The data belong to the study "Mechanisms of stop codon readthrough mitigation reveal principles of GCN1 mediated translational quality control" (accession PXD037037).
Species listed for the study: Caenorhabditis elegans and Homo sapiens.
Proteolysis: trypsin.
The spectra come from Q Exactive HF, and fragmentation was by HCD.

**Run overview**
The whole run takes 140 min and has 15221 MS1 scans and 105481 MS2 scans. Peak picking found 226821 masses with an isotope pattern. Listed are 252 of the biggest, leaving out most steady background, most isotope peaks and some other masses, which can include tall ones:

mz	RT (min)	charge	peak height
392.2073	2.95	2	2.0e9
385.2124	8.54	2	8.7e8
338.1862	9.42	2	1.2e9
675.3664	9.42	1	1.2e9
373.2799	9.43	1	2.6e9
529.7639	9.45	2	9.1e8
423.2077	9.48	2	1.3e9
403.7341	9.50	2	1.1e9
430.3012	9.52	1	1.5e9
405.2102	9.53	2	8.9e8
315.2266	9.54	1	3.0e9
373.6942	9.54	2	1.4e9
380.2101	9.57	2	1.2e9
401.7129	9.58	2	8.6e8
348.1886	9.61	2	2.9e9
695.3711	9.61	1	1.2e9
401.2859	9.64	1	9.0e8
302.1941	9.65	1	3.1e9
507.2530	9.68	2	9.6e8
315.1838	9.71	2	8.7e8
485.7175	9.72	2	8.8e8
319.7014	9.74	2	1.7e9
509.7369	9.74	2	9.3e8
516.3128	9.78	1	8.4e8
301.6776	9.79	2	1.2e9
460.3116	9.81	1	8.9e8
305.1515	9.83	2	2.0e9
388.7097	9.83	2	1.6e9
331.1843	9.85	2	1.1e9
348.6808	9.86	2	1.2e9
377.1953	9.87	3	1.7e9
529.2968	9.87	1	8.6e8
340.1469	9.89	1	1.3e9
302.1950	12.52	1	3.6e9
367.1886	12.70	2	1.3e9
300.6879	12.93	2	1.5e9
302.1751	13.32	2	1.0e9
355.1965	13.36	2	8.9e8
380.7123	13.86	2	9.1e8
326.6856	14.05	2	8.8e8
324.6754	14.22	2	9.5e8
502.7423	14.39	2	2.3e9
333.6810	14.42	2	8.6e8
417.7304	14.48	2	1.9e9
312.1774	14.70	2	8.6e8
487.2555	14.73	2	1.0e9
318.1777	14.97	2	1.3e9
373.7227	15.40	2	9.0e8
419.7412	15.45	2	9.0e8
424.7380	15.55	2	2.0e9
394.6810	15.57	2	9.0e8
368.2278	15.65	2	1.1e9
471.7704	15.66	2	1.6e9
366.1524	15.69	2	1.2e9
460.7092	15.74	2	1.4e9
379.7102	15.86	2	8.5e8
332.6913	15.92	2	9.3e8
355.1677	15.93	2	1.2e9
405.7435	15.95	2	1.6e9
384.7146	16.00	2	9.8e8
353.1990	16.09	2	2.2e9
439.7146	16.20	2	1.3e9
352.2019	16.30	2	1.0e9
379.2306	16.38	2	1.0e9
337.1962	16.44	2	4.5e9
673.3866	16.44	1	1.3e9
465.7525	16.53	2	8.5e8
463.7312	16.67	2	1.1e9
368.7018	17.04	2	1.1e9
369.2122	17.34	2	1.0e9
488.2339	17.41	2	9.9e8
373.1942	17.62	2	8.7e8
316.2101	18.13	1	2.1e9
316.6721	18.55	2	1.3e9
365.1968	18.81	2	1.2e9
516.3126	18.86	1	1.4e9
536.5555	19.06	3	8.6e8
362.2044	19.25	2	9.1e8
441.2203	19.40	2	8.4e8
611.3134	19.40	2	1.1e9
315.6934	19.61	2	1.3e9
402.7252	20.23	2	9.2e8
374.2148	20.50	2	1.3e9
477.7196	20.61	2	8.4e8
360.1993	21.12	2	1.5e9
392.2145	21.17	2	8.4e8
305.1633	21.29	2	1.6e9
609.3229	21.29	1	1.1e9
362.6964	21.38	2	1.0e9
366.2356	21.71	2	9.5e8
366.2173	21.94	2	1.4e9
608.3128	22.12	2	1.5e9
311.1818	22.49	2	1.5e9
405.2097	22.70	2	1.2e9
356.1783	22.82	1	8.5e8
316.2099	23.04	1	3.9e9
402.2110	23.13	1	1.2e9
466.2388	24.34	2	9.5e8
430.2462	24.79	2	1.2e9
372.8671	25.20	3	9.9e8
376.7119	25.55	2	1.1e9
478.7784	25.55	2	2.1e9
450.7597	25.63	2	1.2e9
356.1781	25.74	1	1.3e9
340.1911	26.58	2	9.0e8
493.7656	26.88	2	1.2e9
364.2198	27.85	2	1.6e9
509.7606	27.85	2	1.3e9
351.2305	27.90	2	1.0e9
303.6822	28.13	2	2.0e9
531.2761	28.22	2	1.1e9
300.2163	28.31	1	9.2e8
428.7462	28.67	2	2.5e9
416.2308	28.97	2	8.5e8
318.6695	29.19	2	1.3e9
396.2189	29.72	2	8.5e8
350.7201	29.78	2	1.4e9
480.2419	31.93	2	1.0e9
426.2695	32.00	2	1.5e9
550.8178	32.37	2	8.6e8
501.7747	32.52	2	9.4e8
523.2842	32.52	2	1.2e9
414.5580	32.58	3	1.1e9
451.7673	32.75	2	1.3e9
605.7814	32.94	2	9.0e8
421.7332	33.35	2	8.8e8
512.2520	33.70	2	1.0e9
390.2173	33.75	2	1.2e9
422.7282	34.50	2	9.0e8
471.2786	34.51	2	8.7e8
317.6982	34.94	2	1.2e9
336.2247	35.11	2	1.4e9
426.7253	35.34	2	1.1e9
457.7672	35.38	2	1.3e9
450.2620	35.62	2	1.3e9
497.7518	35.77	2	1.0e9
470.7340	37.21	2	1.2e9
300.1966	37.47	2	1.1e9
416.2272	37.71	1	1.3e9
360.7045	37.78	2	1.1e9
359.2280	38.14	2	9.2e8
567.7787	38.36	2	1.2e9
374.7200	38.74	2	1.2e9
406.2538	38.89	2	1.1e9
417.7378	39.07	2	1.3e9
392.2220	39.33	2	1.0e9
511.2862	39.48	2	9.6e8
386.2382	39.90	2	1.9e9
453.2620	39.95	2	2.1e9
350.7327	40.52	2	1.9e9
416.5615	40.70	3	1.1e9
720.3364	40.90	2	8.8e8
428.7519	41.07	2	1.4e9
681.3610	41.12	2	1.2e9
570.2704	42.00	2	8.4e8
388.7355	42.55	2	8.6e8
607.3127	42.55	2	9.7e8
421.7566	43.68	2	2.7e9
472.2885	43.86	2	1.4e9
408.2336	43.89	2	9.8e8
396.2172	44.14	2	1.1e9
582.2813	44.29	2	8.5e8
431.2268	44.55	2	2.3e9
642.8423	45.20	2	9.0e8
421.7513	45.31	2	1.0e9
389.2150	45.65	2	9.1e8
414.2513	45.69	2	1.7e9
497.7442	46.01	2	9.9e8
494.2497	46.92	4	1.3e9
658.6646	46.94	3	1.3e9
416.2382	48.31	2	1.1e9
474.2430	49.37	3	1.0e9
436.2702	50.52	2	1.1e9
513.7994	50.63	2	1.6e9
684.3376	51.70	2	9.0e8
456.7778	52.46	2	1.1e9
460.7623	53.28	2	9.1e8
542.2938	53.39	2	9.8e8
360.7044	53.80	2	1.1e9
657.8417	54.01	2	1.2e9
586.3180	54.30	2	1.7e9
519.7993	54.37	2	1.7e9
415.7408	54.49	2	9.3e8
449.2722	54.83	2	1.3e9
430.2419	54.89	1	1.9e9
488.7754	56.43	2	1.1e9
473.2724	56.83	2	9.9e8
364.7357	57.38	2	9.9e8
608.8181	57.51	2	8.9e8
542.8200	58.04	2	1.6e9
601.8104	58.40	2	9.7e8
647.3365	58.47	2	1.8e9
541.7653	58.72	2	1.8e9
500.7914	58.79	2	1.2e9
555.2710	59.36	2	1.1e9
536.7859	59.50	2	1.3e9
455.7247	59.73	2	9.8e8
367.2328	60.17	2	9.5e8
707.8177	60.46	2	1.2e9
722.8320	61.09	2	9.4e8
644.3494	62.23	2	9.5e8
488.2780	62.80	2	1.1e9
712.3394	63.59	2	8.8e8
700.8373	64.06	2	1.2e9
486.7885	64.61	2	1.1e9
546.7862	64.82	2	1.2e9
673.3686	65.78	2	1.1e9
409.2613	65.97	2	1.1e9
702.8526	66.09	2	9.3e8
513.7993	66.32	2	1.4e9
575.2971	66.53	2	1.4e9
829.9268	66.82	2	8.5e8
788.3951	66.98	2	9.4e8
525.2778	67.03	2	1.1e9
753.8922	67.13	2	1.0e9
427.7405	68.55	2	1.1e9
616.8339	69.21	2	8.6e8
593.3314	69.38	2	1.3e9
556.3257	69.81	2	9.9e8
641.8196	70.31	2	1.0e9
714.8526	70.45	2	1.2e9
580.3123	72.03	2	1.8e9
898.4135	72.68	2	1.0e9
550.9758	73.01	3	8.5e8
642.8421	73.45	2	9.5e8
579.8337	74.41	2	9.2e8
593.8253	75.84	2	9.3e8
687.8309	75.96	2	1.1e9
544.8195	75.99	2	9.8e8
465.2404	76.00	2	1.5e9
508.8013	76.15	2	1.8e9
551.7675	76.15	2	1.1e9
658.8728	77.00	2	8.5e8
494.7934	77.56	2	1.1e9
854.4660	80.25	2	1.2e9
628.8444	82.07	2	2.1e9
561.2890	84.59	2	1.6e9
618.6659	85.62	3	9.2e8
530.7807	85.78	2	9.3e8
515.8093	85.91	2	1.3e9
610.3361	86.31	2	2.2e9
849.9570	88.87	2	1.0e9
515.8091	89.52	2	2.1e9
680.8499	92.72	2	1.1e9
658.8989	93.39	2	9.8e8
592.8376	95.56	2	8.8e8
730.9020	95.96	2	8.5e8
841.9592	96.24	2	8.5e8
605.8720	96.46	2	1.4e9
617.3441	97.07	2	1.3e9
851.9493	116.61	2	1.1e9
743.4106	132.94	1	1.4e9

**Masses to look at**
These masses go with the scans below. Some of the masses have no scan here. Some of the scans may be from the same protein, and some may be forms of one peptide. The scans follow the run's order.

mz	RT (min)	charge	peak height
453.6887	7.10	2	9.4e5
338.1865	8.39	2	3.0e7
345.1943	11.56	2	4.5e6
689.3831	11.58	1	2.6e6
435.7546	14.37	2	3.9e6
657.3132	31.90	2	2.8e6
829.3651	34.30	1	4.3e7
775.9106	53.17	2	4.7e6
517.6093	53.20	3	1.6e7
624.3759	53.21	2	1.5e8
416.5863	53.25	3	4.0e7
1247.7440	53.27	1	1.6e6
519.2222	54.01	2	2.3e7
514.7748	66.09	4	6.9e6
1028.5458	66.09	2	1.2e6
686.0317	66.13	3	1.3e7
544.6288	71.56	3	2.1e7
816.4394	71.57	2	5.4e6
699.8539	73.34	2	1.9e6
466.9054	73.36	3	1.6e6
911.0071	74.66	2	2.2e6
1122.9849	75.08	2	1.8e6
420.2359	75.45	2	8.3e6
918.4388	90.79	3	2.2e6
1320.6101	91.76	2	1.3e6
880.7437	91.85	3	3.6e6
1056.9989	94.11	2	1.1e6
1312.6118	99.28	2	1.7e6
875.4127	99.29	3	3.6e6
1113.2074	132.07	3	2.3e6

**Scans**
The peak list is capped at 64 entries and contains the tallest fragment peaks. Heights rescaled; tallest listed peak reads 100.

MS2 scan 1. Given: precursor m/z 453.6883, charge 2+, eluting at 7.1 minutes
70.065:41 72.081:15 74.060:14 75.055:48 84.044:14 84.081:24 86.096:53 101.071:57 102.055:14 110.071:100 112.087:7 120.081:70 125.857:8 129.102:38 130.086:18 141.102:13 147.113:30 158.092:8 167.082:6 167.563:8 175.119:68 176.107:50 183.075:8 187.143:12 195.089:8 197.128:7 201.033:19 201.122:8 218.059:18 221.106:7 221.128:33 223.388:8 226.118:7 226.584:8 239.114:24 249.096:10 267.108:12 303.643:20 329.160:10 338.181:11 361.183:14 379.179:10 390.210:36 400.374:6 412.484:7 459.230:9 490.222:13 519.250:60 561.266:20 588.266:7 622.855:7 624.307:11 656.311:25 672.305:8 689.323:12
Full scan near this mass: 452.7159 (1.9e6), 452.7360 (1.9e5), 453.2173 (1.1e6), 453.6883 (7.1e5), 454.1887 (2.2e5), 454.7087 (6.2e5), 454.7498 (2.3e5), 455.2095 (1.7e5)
Peak assignments:
175.119  y1 +R
361.183  y3 +AD
490.222  y4 +E
561.266  y5 +A
689.323  y6 +Q
218.059  b2 +GC[+57.0215]
158.092  y1-17
84.044  imm. E-18
101.071  imm. Q
102.055  imm. E
112.087  imm. R-17
Top hit: GC[+57.0215]QAEADR
How sure: 90%
Lower-ranked matches: none
From: RRP12-like protein (RRP12, Q5JTH9, Homo sapiens)

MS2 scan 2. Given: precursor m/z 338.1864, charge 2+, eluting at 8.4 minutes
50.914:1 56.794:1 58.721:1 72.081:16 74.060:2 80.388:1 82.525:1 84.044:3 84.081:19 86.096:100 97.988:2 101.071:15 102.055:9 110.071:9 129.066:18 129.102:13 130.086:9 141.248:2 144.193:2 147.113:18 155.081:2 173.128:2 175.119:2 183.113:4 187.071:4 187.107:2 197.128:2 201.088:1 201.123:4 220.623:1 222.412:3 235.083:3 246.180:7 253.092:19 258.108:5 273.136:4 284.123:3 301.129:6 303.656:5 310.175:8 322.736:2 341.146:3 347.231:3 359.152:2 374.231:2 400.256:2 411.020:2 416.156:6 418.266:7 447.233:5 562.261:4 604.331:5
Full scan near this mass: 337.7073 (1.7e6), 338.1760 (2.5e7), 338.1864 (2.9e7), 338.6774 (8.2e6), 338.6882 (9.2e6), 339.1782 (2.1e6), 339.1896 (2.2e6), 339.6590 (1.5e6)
Peak assignments:
147.113  y1 +K
246.180  y2 +V
347.231  y3 +T
418.266  y4 +A
604.331  y6 +GE
129.066  b2 +AG
258.108  b3 +E
129.102  y1-18
130.086  y1-17
400.256  y4-18
201.123  y4-17^2
101.071  a2
72.081  imm. V
74.060  imm. T
84.044  imm. E-18
84.081  imm. K-17
102.055  imm. E
Top hit: AGEATVK
How sure: 99%
Lower-ranked matches: none
From: Large ribosomal subunit protein bL9m (MRPL9, Q9BYD2, Homo sapiens)

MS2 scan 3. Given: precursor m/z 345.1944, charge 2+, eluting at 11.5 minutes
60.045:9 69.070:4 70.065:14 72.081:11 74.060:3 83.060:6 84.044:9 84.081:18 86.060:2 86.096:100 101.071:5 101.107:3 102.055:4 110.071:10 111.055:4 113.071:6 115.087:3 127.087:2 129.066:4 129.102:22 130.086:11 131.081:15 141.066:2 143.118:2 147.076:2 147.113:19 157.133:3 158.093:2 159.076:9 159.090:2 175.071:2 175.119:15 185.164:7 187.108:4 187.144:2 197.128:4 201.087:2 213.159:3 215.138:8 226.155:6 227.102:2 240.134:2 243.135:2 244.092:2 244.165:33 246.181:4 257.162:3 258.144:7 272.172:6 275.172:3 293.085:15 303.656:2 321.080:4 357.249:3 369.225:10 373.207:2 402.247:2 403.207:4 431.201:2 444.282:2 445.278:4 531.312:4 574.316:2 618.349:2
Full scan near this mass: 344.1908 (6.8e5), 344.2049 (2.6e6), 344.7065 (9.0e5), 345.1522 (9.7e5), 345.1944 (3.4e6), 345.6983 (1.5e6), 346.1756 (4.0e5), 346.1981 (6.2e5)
Peak assignments:
147.113  y1 +K
244.165  y2 +P
357.249  y3 +L
444.282  y4 +S
531.312  y5 +S
618.349  y6 +S
159.076  b2 +AS
129.102  y1-18
130.086  y1-17
226.155  y2-18
141.066  b2-18
131.081  a2
147.076  internal SS-28
175.071  internal SS
60.045  imm. S
70.065  imm. P
84.081  imm. K-17
86.096  imm. L/I
101.107  imm. K
Top hit: ASSSLPK
How sure: 98%
Lower-ranked matches: none
From: 3'-5' RNA nuclease TATDN2 (TATDN2, Q93075, Homo sapiens) (or a close relative)

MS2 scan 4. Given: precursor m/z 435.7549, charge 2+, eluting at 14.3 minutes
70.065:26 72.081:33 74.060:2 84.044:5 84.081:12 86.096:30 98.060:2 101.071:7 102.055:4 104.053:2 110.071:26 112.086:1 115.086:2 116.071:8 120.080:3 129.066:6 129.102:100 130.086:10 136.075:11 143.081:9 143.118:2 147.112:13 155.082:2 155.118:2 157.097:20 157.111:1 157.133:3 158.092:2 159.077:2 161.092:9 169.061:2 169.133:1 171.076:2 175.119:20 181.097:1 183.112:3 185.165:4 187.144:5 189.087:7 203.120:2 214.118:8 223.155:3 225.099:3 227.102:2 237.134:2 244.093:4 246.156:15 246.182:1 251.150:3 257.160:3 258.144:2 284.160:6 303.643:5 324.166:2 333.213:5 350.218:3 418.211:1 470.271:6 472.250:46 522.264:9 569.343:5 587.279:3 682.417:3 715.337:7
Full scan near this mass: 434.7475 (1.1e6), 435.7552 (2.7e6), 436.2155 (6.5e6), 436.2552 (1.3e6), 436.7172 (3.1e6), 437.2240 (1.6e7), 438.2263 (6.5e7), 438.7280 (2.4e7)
Peak assignments:
147.112  y1 +K
246.182  y2 +V
333.213  y3 +S
470.271  y4 +H
569.343  y5 +V
682.417  y6 +L
189.087  b2 +ST
129.102  y1-18
130.086  y1-17
171.076  b2-18
284.160  b3-18
161.092  a2
324.166  internal VHS
350.218  internal LVH
72.081  imm. V
74.060  imm. T
84.081  imm. K-17
86.096  imm. L/I
110.071  imm. H
Top hit: STLVHSVK
How sure: 95%
Lower-ranked matches: none
From: Bcl-2-associated transcription factor 1 (BCLAF1, Q9NYF8, Homo sapiens)

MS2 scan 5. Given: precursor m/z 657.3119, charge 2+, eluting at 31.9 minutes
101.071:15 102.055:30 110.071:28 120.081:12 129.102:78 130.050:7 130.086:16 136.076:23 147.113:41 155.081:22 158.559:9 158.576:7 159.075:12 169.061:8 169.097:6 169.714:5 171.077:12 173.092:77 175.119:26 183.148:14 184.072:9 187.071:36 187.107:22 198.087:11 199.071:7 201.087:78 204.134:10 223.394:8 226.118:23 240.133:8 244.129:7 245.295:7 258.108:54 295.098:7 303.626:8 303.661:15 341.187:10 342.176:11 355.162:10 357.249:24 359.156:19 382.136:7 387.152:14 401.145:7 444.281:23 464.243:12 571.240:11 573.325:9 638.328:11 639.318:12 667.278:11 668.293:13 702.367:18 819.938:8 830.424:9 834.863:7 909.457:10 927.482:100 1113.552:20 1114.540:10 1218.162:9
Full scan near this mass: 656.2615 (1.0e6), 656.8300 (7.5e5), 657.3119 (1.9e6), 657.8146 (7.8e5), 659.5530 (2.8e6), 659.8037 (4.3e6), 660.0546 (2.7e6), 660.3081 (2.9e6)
Peak assignments:
147.113  y1 +K
357.249  y3 +PL
444.281  y4 +S
573.325  y5 +E
702.367  y6 +E
830.424  y7 +Q
927.482  y8 +P
464.243  y8^2
1113.552  y10 +GE
201.087  b2 +AE
258.108  b3 +G
387.152  b4 +E
129.102  y1-18
130.086  y1-17
173.092  a2
359.156  a4
159.075  internal EG-28
169.061  internal EG-18
187.071  internal EG
226.118  internal PQ
355.162  internal EPQ
571.240  internal PQEES
668.293  internal PQEESP
101.071  imm. Q
102.055  imm. E
Top hit: AEGEPQEESPLK
How sure: 99%
Lower-ranked matches: none
From: Bcl-2-associated transcription factor 1 (BCLAF1, Q9NYF8, Homo sapiens)

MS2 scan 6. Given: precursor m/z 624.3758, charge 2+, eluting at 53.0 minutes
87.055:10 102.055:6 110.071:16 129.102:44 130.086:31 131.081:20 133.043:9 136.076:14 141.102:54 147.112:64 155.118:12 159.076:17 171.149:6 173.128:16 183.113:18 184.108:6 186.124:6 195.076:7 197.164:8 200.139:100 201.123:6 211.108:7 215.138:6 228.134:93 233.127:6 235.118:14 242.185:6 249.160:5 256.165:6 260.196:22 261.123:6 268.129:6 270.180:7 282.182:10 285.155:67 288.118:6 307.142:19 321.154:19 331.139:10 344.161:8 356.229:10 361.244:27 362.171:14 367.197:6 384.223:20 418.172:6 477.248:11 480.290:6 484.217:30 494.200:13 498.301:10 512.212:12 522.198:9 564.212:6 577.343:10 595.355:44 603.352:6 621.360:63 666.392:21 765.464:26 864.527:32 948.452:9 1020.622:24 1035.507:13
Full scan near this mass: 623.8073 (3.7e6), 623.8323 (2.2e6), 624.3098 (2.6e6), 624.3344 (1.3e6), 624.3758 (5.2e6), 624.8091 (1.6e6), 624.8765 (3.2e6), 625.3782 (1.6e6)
Peak assignments:
147.112  y1 +K
260.196  y2 +L
361.244  y3 +T
498.301  y4 +H
595.355  y5 +P
666.392  y6 +A
765.464  y7 +V
864.527  y8 +V
1020.622  y10 +GV
228.134  b2 +NL
285.155  b3 +G
384.223  b4 +V
129.102  y1-18
130.086  y1-17
242.185  y2-18
480.290  y4-18
577.343  y5-18
211.108  b2-17
268.129  b3-17
367.197  b4-17
87.055  a1
200.139  a2
356.229  a4
215.138  internal TL
235.118  internal PH
256.165  internal GVV
270.180  internal LGV
110.071  imm. H
Top hit: NLGVVVAPHTLK
How sure: 99%
Lower-ranked matches: none
From: Large ribosomal subunit protein bL9m (MRPL9, Q9BYD2, Homo sapiens)

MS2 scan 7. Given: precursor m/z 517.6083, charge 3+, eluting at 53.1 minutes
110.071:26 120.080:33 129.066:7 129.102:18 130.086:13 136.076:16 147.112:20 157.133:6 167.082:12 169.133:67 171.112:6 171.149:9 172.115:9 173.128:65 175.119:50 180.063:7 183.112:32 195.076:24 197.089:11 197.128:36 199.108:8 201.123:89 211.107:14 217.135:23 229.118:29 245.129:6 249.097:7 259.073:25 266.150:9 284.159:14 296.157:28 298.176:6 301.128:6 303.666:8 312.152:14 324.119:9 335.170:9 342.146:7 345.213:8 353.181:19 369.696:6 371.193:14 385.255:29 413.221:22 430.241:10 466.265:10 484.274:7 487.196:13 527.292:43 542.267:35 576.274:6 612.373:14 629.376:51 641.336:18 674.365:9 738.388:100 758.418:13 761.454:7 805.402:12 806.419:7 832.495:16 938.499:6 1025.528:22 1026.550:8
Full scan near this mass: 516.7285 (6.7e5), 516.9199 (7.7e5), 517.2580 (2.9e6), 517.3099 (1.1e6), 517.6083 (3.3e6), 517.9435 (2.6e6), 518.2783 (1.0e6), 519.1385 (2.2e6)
Peak assignments:
175.119  y1 +R
413.221  y3 +TH
542.267  y4 +E
641.336  y5 +V
738.388  y6 +P
369.696  y6^2
938.499  y8 +SI
1025.528  y9 +S
229.118  b2 +EV
211.107  b2-18
312.152  b3-18
201.123  a2
266.150  internal PVS-18
284.159  internal PVS
298.176  internal VTP
371.193  internal PVSS
484.274  internal PVSSI
110.071  imm. H
Top hit: EVTPVSSIPVETHR
How sure: 99%
Lower-ranked matches: none
From: Endoplasmic reticulum transmembrane helix translocase (ATP13A1, Q9HD20, Homo sapiens)

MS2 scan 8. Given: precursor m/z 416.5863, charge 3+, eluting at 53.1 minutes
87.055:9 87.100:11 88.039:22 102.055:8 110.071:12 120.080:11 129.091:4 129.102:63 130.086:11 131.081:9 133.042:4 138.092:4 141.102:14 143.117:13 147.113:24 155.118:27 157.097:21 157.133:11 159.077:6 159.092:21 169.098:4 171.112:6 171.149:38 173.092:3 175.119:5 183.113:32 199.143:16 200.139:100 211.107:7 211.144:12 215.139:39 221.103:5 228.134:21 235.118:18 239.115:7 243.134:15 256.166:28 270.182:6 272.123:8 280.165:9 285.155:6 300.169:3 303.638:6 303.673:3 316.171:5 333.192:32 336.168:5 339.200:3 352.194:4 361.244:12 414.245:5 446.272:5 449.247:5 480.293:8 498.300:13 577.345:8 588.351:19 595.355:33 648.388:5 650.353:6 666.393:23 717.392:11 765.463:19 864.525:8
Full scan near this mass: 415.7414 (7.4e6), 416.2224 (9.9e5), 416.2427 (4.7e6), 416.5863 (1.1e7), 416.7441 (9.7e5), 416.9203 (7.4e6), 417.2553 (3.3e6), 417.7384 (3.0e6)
Same neutral mass as scan 6, at another charge and at about the same time. Shared peaks include that scan's b3, y1, y3, y4, y5, y6, y7 and y8.
Peak assignments:
147.113  y1 +K
361.244  y3 +TL
498.300  y4 +H
595.355  y5 +P
666.393  y6 +A
765.463  y7 +V
864.525  y8 +V
228.134  b2 +NL
285.155  b3 +G
129.102  y1-18
130.086  y1-17
480.293  y4-18
577.345  y5-18
648.388  y6-18
211.107  b2-17
87.055  a1
200.139  a2
256.166  internal GVV
270.182  internal LGV
336.168  internal PHT
352.194  internal HTL
449.247  internal PHTL
110.071  imm. H
Top hit: NLGVVVAPHTLK
How sure: 99%
Lower-ranked matches: none
From: Large ribosomal subunit protein bL9m (MRPL9, Q9BYD2, Homo sapiens)

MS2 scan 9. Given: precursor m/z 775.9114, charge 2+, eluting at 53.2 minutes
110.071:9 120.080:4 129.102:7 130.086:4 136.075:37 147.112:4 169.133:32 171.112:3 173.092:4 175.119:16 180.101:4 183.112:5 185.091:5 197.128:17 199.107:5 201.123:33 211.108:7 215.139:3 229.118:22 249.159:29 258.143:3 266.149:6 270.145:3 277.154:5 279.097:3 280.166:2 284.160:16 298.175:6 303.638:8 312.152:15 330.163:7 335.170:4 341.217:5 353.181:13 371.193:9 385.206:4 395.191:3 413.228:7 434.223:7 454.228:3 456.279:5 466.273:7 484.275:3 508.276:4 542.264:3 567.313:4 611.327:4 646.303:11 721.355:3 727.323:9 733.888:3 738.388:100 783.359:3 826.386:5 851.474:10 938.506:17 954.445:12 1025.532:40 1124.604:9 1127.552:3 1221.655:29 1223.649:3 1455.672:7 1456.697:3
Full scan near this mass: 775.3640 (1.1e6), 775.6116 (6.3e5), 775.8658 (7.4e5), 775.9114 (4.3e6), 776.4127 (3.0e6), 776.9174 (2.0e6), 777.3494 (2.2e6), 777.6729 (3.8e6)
Same neutral mass as scan 7, in a different charge state and at about the same time. The peaks in common include that scan's b2, y1, y3, y4, y6, y8 and y9.
Peak assignments:
175.119  y1 +R
413.228  y3 +TH
542.264  y4 +E
738.388  y6 +PV
851.474  y7 +I
938.506  y8 +S
1025.532  y9 +S
1124.604  y10 +V
1221.655  y11 +P
611.327  y11^2
229.118  b2 +EV
330.163  b3 +T
721.355  y6-17
211.108  b2-18
312.152  b3-18
508.276  b5-18
201.123  a2
169.133  internal PV-28
171.112  internal TP-28
197.128  internal PV
199.107  internal TP
266.149  internal PVS-18
280.166  internal VTP-18
284.160  internal PVS
298.175  internal VTP
371.193  internal PVSS
385.206  internal TPVS
484.275  internal PVSSI
110.071  imm. H
Top hit: EVTPVSSIPVETHR
How sure: 99%
Lower-ranked matches: none
From: Endoplasmic reticulum transmembrane helix translocase (ATP13A1, Q9HD20, Homo sapiens)

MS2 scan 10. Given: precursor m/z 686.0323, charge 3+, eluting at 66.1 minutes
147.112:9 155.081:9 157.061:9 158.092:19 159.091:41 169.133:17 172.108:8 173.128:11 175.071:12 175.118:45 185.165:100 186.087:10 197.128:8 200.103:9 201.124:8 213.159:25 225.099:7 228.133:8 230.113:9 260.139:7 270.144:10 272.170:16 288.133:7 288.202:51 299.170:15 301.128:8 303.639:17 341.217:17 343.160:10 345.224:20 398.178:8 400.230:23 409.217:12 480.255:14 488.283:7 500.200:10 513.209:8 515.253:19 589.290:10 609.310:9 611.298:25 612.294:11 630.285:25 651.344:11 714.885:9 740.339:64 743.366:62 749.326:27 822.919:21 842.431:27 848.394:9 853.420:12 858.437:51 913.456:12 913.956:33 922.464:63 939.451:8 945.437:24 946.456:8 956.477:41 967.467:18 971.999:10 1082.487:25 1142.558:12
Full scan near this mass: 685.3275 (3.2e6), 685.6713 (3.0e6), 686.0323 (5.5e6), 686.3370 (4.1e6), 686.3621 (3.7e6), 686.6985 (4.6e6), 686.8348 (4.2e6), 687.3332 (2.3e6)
Peak assignments:
175.118  y1 +R
288.202  y2 +L
488.283  y4 +AE
651.344  y5 +Y
714.885  y11^2
822.919  y13^2 +SE
858.437  y14^2 +A
922.464  y15^2 +Q
971.999  y16^2 +V
213.159  b2 +LV
341.217  b3 +Q
158.092  y1-17
913.456  y15-18^2
913.956  y15-17^2
611.298  b6-17
740.339  b7-17
853.420  b8-17
185.165  a2
172.108  internal QA-28
200.103  internal QA
228.133  internal VQ
301.128  internal HY
Top hit: LVQASEELLREHYAELR
How sure: 99%
Lower-ranked matches: none
From: Nucleoside diphosphate kinase 3 (NME3, Q13232, Homo sapiens)
Looks chimeric with: NALVSHLDGTTPVC[+57.0215]EDIGR [z=3] - b2 186.087, b3 299.170, y3 345.224, y5 589.290, y6 749.326, y7 848.394

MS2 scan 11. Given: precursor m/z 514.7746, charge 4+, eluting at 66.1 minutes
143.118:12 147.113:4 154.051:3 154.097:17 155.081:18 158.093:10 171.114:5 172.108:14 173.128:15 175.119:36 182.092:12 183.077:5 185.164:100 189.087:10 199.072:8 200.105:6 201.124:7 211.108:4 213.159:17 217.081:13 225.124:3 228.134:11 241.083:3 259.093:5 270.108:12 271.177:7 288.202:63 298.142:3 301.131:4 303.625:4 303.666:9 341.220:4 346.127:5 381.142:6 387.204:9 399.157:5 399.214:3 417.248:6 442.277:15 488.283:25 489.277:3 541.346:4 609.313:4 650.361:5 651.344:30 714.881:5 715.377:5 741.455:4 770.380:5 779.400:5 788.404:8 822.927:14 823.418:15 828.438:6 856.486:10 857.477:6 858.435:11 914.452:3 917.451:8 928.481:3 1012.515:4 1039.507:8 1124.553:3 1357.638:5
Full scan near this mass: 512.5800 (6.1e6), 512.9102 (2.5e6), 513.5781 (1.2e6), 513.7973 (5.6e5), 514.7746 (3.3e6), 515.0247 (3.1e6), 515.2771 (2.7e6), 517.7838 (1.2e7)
Same neutral mass as scan 10, at another charge and at about the same time. The peaks in common include scan 10's b3, y1, y2, y4, y5, y11^2, y13^2 and y14^2.
Peak assignments:
175.119  y1 +R
288.202  y2 +L
417.248  y3 +E
488.283  y4 +A
651.344  y5 +Y
788.404  y6 +H
917.451  y7 +E
650.361  y10^2 +LLR
714.881  y11^2 +E
779.400  y12^2 +E
822.927  y13^2 +S
858.435  y14^2 +A
213.159  b2 +LV
341.220  b3 +Q
158.093  y1-17
271.177  y2-17
185.164  a2
172.108  internal QA-28
189.087  internal SE-28
199.072  internal SE-18
200.105  internal QA
217.081  internal SE
228.134  internal VQ
241.083  internal EE-18
259.093  internal EE
301.131  internal HY
346.127  internal SEE
715.377  y11^2 isotope
Top hit: LVQASEELLREHYAELR
How sure: 99%
Lower-ranked matches: none
From: Nucleoside diphosphate kinase 3 (NME3, Q13232, Homo sapiens)

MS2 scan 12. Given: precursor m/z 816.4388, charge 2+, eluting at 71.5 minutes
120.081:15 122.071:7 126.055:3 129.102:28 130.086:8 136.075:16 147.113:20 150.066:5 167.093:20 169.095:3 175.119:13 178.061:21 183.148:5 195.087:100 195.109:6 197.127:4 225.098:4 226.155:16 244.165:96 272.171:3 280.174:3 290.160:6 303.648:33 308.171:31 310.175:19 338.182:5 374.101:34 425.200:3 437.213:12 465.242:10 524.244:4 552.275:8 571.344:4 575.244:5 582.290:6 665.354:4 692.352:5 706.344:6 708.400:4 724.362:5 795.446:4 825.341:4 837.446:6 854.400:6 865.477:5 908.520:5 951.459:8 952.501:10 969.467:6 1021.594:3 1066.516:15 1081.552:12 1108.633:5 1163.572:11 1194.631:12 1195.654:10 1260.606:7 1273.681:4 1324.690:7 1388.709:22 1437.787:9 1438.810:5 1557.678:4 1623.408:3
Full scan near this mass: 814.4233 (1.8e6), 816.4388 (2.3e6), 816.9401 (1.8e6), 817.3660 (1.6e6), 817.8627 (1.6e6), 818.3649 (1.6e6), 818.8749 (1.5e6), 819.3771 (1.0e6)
Peak assignments:
147.113  y1 +K
244.165  y2 +P
571.344  y5 +LVD
708.400  y6 +H
795.446  y7 +S
908.520  y8 +L
1021.594  y9 +L
1108.633  y10 +S
1195.654  y11 +S
1324.690  y12 +E
1437.787  y13 +L
195.087  b2 +GH
308.171  b3 +L
437.213  b4 +E
524.244  b5 +S
724.362  b7 +SL
837.446  b8 +L
1273.681  b12
1388.709  b13 +D
129.102  y1-18
130.086  y1-17
226.155  y2-18
290.160  b3-18
706.344  b7-18
167.093  a2
280.174  a3
225.098  internal SH
338.182  internal LSH
465.242  internal HLVD
Top hit: GHLESSLLSHLVDPK
How sure: 99%
Lower-ranked matches: none
From: Galactosylgalactosylxylosylprotein 3-beta-glucuronosyltransferase 3 (B3GAT3, O94766, Homo sapiens)

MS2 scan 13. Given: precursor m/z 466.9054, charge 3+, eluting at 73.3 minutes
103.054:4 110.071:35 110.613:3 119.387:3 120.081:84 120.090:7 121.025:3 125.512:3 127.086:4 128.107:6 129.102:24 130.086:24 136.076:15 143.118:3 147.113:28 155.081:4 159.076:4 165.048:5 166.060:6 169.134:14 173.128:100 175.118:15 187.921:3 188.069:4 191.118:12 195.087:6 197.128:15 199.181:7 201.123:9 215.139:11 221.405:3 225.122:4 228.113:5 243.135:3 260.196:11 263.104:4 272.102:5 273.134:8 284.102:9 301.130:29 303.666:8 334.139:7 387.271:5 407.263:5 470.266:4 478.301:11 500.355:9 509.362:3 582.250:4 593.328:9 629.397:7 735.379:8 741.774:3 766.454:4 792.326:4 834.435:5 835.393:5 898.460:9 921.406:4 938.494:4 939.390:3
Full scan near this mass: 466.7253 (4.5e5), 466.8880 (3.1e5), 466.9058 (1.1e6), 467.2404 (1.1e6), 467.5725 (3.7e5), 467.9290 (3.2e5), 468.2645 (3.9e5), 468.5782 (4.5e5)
Peak assignments:
147.113  y1 +K
260.196  y2 +I
407.263  y3 +F
478.301  y4 +A
593.328  y5 +D
898.460  y8 +GTF
201.123  b2 +SL
921.406  b8
129.102  y1-18
130.086  y1-17
173.128  a2
159.076  internal GT
195.087  internal HG
263.104  internal FD
273.134  internal YH-28
301.130  internal YH
334.139  internal FDA
110.071  imm. H
120.081  imm. F
136.076  imm. Y
Top hit: SLYHGTFDAFIK
How sure: 99%
Lower-ranked matches: none
From: Solute carrier family 25 member 44 (SLC25A44, Q96H78, Homo sapiens)

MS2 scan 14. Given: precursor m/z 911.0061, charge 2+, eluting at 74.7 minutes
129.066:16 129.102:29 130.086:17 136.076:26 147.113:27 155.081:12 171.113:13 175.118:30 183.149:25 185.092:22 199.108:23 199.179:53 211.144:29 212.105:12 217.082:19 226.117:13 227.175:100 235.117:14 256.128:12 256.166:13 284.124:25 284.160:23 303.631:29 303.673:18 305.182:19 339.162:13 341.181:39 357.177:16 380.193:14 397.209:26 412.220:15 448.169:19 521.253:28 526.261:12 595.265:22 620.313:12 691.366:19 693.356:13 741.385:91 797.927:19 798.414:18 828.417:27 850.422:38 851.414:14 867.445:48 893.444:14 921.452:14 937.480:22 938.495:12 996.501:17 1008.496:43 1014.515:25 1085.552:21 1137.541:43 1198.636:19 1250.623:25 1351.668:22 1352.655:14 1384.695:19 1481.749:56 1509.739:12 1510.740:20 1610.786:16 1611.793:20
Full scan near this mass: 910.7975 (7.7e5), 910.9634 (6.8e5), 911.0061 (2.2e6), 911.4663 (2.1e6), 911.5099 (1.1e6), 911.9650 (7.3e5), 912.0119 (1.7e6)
Peak assignments:
147.113  y1 +K
305.182  y3 +GT
521.253  y5 +SE
620.313  y6 +V
691.366  y7 +A
828.417  y8 +H
1014.515  y9 +K[+58.0055]
1085.552  y10 +A
1198.636  y11 +L
1384.695  y13 +GE
1481.749  y14 +P
741.385  y14^2
797.927  y15^2 +L
227.175  b2 +LL
129.102  y1-18
130.086  y1-17
996.501  y9-18
199.179  a2
284.124  internal PGE
397.209  internal LPGE
Top hit: LLLPGELAK[+58.0055]HAVSEGTK
How sure: 75%
Lower-ranked matches: anything else, 25%
From: Histone H2B type 1-D (H2BC5, P58876, Homo sapiens) (or a close relative), if the peptide is right

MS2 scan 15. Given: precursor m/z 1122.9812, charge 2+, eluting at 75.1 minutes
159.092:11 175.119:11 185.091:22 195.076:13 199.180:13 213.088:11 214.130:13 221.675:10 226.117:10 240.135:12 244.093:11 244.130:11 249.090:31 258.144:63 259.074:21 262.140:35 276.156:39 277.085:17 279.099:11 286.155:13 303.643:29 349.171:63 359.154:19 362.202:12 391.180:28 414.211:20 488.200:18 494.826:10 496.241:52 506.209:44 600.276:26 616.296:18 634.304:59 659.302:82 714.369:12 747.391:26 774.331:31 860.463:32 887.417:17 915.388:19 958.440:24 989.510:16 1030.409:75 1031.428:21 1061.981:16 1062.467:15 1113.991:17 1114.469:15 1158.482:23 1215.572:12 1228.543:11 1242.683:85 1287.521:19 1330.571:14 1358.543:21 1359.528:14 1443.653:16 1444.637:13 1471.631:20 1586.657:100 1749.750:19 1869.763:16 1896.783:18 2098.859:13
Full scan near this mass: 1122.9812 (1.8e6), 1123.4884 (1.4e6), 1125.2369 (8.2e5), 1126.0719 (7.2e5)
Peak assignments:
262.140  y2 +DK
349.171  y3 +S
496.241  y4 +F
659.302  y5 +Y
774.331  y6 +D
887.417  y7 +L
958.440  y8 +A
1215.572  y10 +QE
1330.571  y11 +D
214.130  b2 +GR
414.211  b4 +AE
600.276  b6 +GE
915.388  b8 +WE
1030.409  b9 +D
1158.482  b10 +Q
1287.521  b11 +E
1358.543  b12 +A
1471.631  b13 +L
1586.657  b14 +D
1749.750  b15 +Y
1896.783  b16 +F
2098.859  b18 +SD
244.130  y2-18
1443.653  a13
1113.991  prec-18^2
1114.469  prec-17^2
244.093  internal DQ
279.099  internal DY
159.092  imm. W
Top hit: GRAEGEWEDQEALDYFSDK
How sure: 99%
Lower-ranked matches: none
From: Bcl-2-associated transcription factor 1 (BCLAF1, Q9NYF8, Homo sapiens)

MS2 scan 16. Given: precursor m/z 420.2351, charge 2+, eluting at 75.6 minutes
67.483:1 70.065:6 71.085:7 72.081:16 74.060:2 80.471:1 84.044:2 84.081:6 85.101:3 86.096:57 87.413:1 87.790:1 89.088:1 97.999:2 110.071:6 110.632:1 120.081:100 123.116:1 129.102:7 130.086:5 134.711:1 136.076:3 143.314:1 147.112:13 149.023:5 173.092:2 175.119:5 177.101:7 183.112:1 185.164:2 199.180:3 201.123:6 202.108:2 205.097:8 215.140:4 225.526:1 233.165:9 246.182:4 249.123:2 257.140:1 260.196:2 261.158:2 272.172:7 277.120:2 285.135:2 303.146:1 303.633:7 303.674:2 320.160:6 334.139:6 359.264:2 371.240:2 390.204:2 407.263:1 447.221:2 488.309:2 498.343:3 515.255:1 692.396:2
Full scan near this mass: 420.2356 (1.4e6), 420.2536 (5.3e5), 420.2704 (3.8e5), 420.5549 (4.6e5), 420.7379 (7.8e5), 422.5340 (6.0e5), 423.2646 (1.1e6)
Peak assignments:
147.112  y1 +K
246.182  y2 +V
359.264  y3 +L
488.309  y4 +E
692.396  y6 +GF
205.097  b2 +FG
129.102  y1-18
130.086  y1-17
177.101  a2
249.123  internal FE-28
277.120  internal FE
334.139  internal GFE
390.204  internal FEL
447.221  internal GFEL
72.081  imm. V
84.044  imm. E-18
84.081  imm. K-17
86.096  imm. L/I
120.081  imm. F
Top hit: FGFELVK
How sure: 99%
Lower-ranked matches: none
From: RRP12-like protein (RRP12, Q5JTH9, Homo sapiens)

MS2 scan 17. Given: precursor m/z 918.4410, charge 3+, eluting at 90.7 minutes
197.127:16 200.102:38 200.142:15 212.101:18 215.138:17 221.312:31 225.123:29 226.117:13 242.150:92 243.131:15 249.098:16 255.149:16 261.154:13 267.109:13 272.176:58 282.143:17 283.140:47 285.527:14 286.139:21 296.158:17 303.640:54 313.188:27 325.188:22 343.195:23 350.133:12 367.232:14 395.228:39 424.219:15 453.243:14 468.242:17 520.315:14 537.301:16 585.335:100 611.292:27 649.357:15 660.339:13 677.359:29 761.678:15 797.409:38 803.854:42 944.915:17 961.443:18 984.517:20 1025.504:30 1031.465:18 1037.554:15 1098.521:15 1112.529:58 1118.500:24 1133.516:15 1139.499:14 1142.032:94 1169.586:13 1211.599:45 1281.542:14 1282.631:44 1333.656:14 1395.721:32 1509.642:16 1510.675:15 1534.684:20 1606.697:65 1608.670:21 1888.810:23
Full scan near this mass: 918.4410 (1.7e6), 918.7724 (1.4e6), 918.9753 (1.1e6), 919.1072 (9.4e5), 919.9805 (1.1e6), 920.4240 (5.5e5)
Peak assignments: none
Top hit: unknown

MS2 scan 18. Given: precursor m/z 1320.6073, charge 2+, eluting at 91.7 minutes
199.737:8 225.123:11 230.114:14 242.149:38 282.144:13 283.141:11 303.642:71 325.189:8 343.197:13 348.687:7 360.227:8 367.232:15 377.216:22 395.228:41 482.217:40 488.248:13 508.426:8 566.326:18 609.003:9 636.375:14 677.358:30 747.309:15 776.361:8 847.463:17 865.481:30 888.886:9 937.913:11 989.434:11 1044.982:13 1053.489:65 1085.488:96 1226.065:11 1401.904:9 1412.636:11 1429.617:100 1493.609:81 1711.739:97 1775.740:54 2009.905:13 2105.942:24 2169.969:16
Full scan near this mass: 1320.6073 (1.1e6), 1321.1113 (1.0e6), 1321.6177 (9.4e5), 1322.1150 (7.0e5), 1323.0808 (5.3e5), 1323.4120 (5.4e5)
Peak assignments:
482.217  y3 +C[+57.0215]FR
1493.609  y12
747.309  y12^2
1775.740  y15 +PGQ
2169.969  y19
1085.488  y19^2
242.149  b2 +LQ
343.197  b3 +T
865.481  b8
1429.617  y12-64
1711.739  y15-64
1053.489  y19-64^2
225.123  b2-17
325.189  b3-18
847.463  b8-18
282.144  internal PPS
283.141  internal PGQ
395.228  internal PPSL
Top hit: LQTQPPSLPGQPPM[+15.9949]YSGTFDC[+57.0215]FR
How sure: 90%
Lower-ranked matches: none
From: Mitochondrial carnitine/acylcarnitine carrier protein (SLC25A20, O43772, Homo sapiens)

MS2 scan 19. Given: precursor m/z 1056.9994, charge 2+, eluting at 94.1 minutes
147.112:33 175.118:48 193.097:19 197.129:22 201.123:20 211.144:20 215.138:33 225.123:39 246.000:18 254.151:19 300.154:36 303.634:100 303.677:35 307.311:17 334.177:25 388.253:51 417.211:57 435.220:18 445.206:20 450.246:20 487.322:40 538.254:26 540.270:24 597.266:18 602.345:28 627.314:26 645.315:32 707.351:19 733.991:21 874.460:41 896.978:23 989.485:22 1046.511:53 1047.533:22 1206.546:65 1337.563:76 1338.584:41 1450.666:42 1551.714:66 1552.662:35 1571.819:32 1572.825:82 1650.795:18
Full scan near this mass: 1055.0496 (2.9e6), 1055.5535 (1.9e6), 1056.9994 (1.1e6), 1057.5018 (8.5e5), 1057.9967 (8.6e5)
Peak assignments:
147.112  y1 +K
388.253  y4 +GAL
487.322  y5 +V
602.345  y6 +D
874.460  y9 +GTN
989.485  y10 +D
1046.511  y11 +G
1206.546  y12 +C[+57.0215]
1337.563  y13 +M
1450.666  y14 +L
1551.714  y15 +T
1650.795  y16 +V
300.154  b3 +ELG
225.123  b2-18
445.206  b4-18
645.315  b6-18
215.138  a2
201.123  internal VT
334.177  internal LGY
Top hit: ELGYVTLMC[+57.0215]GDGTNDVGALK
How sure: 99%
Lower-ranked matches: none
From: Endoplasmic reticulum transmembrane helix translocase (ATP13A1, Q9HD20, Homo sapiens)

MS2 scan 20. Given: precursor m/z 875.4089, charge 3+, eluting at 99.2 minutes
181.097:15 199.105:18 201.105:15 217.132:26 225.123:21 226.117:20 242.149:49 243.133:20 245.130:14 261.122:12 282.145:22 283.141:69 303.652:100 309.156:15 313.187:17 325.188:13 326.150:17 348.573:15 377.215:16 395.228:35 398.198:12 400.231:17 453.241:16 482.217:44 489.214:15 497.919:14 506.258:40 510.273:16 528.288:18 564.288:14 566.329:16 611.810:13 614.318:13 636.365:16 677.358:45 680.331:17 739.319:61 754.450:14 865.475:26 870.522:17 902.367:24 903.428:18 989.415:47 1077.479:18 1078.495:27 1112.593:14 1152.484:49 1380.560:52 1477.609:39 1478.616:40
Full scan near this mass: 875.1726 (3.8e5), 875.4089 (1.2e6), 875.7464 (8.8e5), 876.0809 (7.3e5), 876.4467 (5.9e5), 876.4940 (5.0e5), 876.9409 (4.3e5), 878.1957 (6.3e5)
Compared with scan 18, the neutral mass is about 16.00 Da lighter. Shared peaks include scan 18's b2, b8 and y3. Moved by the same mass, divided by the ion's charge: that scan's y12 to 1477.609, y12^2 to 739.319, y19^2 to 1077.479.
Peak assignments:
482.217  y3 +C[+57.0215]FR
902.367  y7
989.415  y8 +S
1152.484  y9 +Y
1380.560  y11 +PM
1477.609  y12 +P
739.319  y12^2
1077.479  y19^2
242.149  b2 +LQ
865.475  b8
225.123  b2-17
325.188  b3-18
453.241  b4-18
282.145  internal PPS
283.141  internal PGQ
326.150  internal PPM
395.228  internal PPSL
489.214  internal PPMY
1478.616  y12 isotope
Top hit: LQTQPPSLPGQPPMYSGTFDC[+57.0215]FR
How sure: 90%
Lower-ranked matches: none
From: Mitochondrial carnitine/acylcarnitine carrier protein (SLC25A20, O43772, Homo sapiens)

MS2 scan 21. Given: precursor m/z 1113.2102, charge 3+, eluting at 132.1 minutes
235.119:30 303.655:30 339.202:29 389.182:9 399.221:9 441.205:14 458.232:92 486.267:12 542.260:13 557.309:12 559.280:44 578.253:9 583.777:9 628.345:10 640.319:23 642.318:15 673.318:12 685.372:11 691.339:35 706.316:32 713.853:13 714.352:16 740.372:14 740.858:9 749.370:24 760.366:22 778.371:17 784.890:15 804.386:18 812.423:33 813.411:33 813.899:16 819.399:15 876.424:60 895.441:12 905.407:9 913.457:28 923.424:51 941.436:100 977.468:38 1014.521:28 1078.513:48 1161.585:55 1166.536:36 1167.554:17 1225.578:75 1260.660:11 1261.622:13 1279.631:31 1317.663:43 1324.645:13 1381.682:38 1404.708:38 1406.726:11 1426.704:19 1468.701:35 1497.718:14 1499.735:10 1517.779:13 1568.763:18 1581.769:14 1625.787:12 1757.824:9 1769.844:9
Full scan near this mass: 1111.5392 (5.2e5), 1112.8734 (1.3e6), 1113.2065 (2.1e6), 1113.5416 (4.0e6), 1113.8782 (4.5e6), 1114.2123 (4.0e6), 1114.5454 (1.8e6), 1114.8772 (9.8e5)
Peak assignments:
458.232  y4
559.280  y5 +T
706.316  y6 +M[+15.9949]
819.399  y7 +I
876.424  y8 +G
977.468  y9 +T
1078.513  y10 +T
1225.578  y11 +F
1324.645  y12 +V
1381.682  y13 +G
1468.701  y14 +S
1581.769  y15 +L
1769.844  y17 +GM
235.119  b2 +HP
578.253  b5 +EDV
691.339  b6 +L
778.371  b7 +S
941.436  b8 +Y
1166.536  b10 +PQ
583.777  b10^2
1279.631  b11 +L
640.319  b11^2
1426.704  b12 +F
713.853  b12^2
1497.718  b13 +A
749.370  b13^2
1568.763  b14 +A
784.890  b14^2
1625.787  b15 +G
813.411  b15^2
441.205  y4-17
542.260  y5-17
642.318  y6-64
812.423  y8-64
1014.521  y10-64
1161.585  y11-64
1260.660  y12-64
1404.708  y14-64
673.318  b6-18
760.366  b7-18
923.424  b8-18
1261.622  b11-18
740.372  b13-18^2
740.858  b13-17^2
804.386  b15-18^2
339.202  internal PQL
389.182  internal YPQ
486.267  internal PQLF
557.309  internal PQLFA
628.345  internal PQLFAA
714.352  b12^2 isotope
Top hit: HPEDVLSYPQLFAAGMLSGVFTTGIM[+15.9949]TPGER
How sure: 99%
Lower-ranked matches: none
From: Mitochondrial carnitine/acylcarnitine carrier protein (SLC25A20, O43772, Homo sapiens)

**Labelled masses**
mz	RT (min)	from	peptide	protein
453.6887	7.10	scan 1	GC[+57.0215]QAEADR	RRP12
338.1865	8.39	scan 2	AGEATVK	MRPL9
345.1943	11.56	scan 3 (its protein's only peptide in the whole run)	ASSSLPK	TATDN2 (or a close relative) (rests on one peptide)
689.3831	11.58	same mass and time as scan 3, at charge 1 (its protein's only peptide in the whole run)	ASSSLPK	TATDN2 (or a close relative) (rests on one peptide)
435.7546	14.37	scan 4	STLVHSVK	BCLAF1
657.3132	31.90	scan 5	AEGEPQEESPLK	BCLAF1
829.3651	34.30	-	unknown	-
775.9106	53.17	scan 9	EVTPVSSIPVETHR	ATP13A1
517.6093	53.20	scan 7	EVTPVSSIPVETHR	ATP13A1
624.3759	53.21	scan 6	NLGVVVAPHTLK	MRPL9
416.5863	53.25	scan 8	NLGVVVAPHTLK	MRPL9
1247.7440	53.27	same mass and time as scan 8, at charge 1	NLGVVVAPHTLK	MRPL9
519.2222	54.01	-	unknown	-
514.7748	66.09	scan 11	LVQASEELLREHYAELR	NME3
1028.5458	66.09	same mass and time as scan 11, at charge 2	LVQASEELLREHYAELR	NME3
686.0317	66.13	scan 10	LVQASEELLREHYAELR	NME3
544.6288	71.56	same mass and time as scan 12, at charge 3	GHLESSLLSHLVDPK	B3GAT3
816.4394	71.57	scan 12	GHLESSLLSHLVDPK	B3GAT3
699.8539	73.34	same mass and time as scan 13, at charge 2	SLYHGTFDAFIK	SLC25A44
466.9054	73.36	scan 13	SLYHGTFDAFIK	SLC25A44
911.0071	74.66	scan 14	LLLPGELAK[+58.0055]HAVSEGTK (uncertain)	H2BC5 (or a close relative), if the peptide is right
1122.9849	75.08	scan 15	GRAEGEWEDQEALDYFSDK	BCLAF1
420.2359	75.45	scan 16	FGFELVK	RRP12
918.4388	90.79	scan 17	unknown	-
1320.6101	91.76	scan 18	LQTQPPSLPGQPPM[+15.9949]YSGTFDC[+57.0215]FR	SLC25A20
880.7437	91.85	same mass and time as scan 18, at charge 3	LQTQPPSLPGQPPM[+15.9949]YSGTFDC[+57.0215]FR	SLC25A20
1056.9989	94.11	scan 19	ELGYVTLMC[+57.0215]GDGTNDVGALK	ATP13A1
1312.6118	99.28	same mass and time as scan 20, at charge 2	LQTQPPSLPGQPPMYSGTFDC[+57.0215]FR	SLC25A20
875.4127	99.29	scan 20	LQTQPPSLPGQPPMYSGTFDC[+57.0215]FR	SLC25A20
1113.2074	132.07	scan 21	HPEDVLSYPQLFAAGMLSGVFTTGIM[+15.9949]TPGER	SLC25A20

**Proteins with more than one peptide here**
- Scans 1 and 16: 2 peptides of RRP12-like protein (RRP12, Q5JTH9, Homo sapiens). These scans cover residues 672-679 and 1015-1021 of its 1297 residues.
- Scans 2, 6 and 8: 2 peptides of Large ribosomal subunit protein bL9m (MRPL9, Q9BYD2, Homo sapiens). These scans cover residues 159-165 and 196-207 of its 267 residues.
- Scans 4, 5 and 15: 3 peptides of Bcl-2-associated transcription factor 1 (BCLAF1, Q9NYF8, Homo sapiens). These scans cover residues 169-180, 369-387 and 573-580 of its 920 residues.
- Scans 7, 9 and 19: 2 peptides of Endoplasmic reticulum transmembrane helix translocase (ATP13A1, Q9HD20, Homo sapiens). These scans cover residues 556-569 and 854-873 of its 1204 residues.
- Scans 18, 20 and 21: 2 peptides of Mitochondrial carnitine/acylcarnitine carrier protein (SLC25A20, O43772, Homo sapiens). These scans cover residues 38-60 and 103-133 of its 301 residues.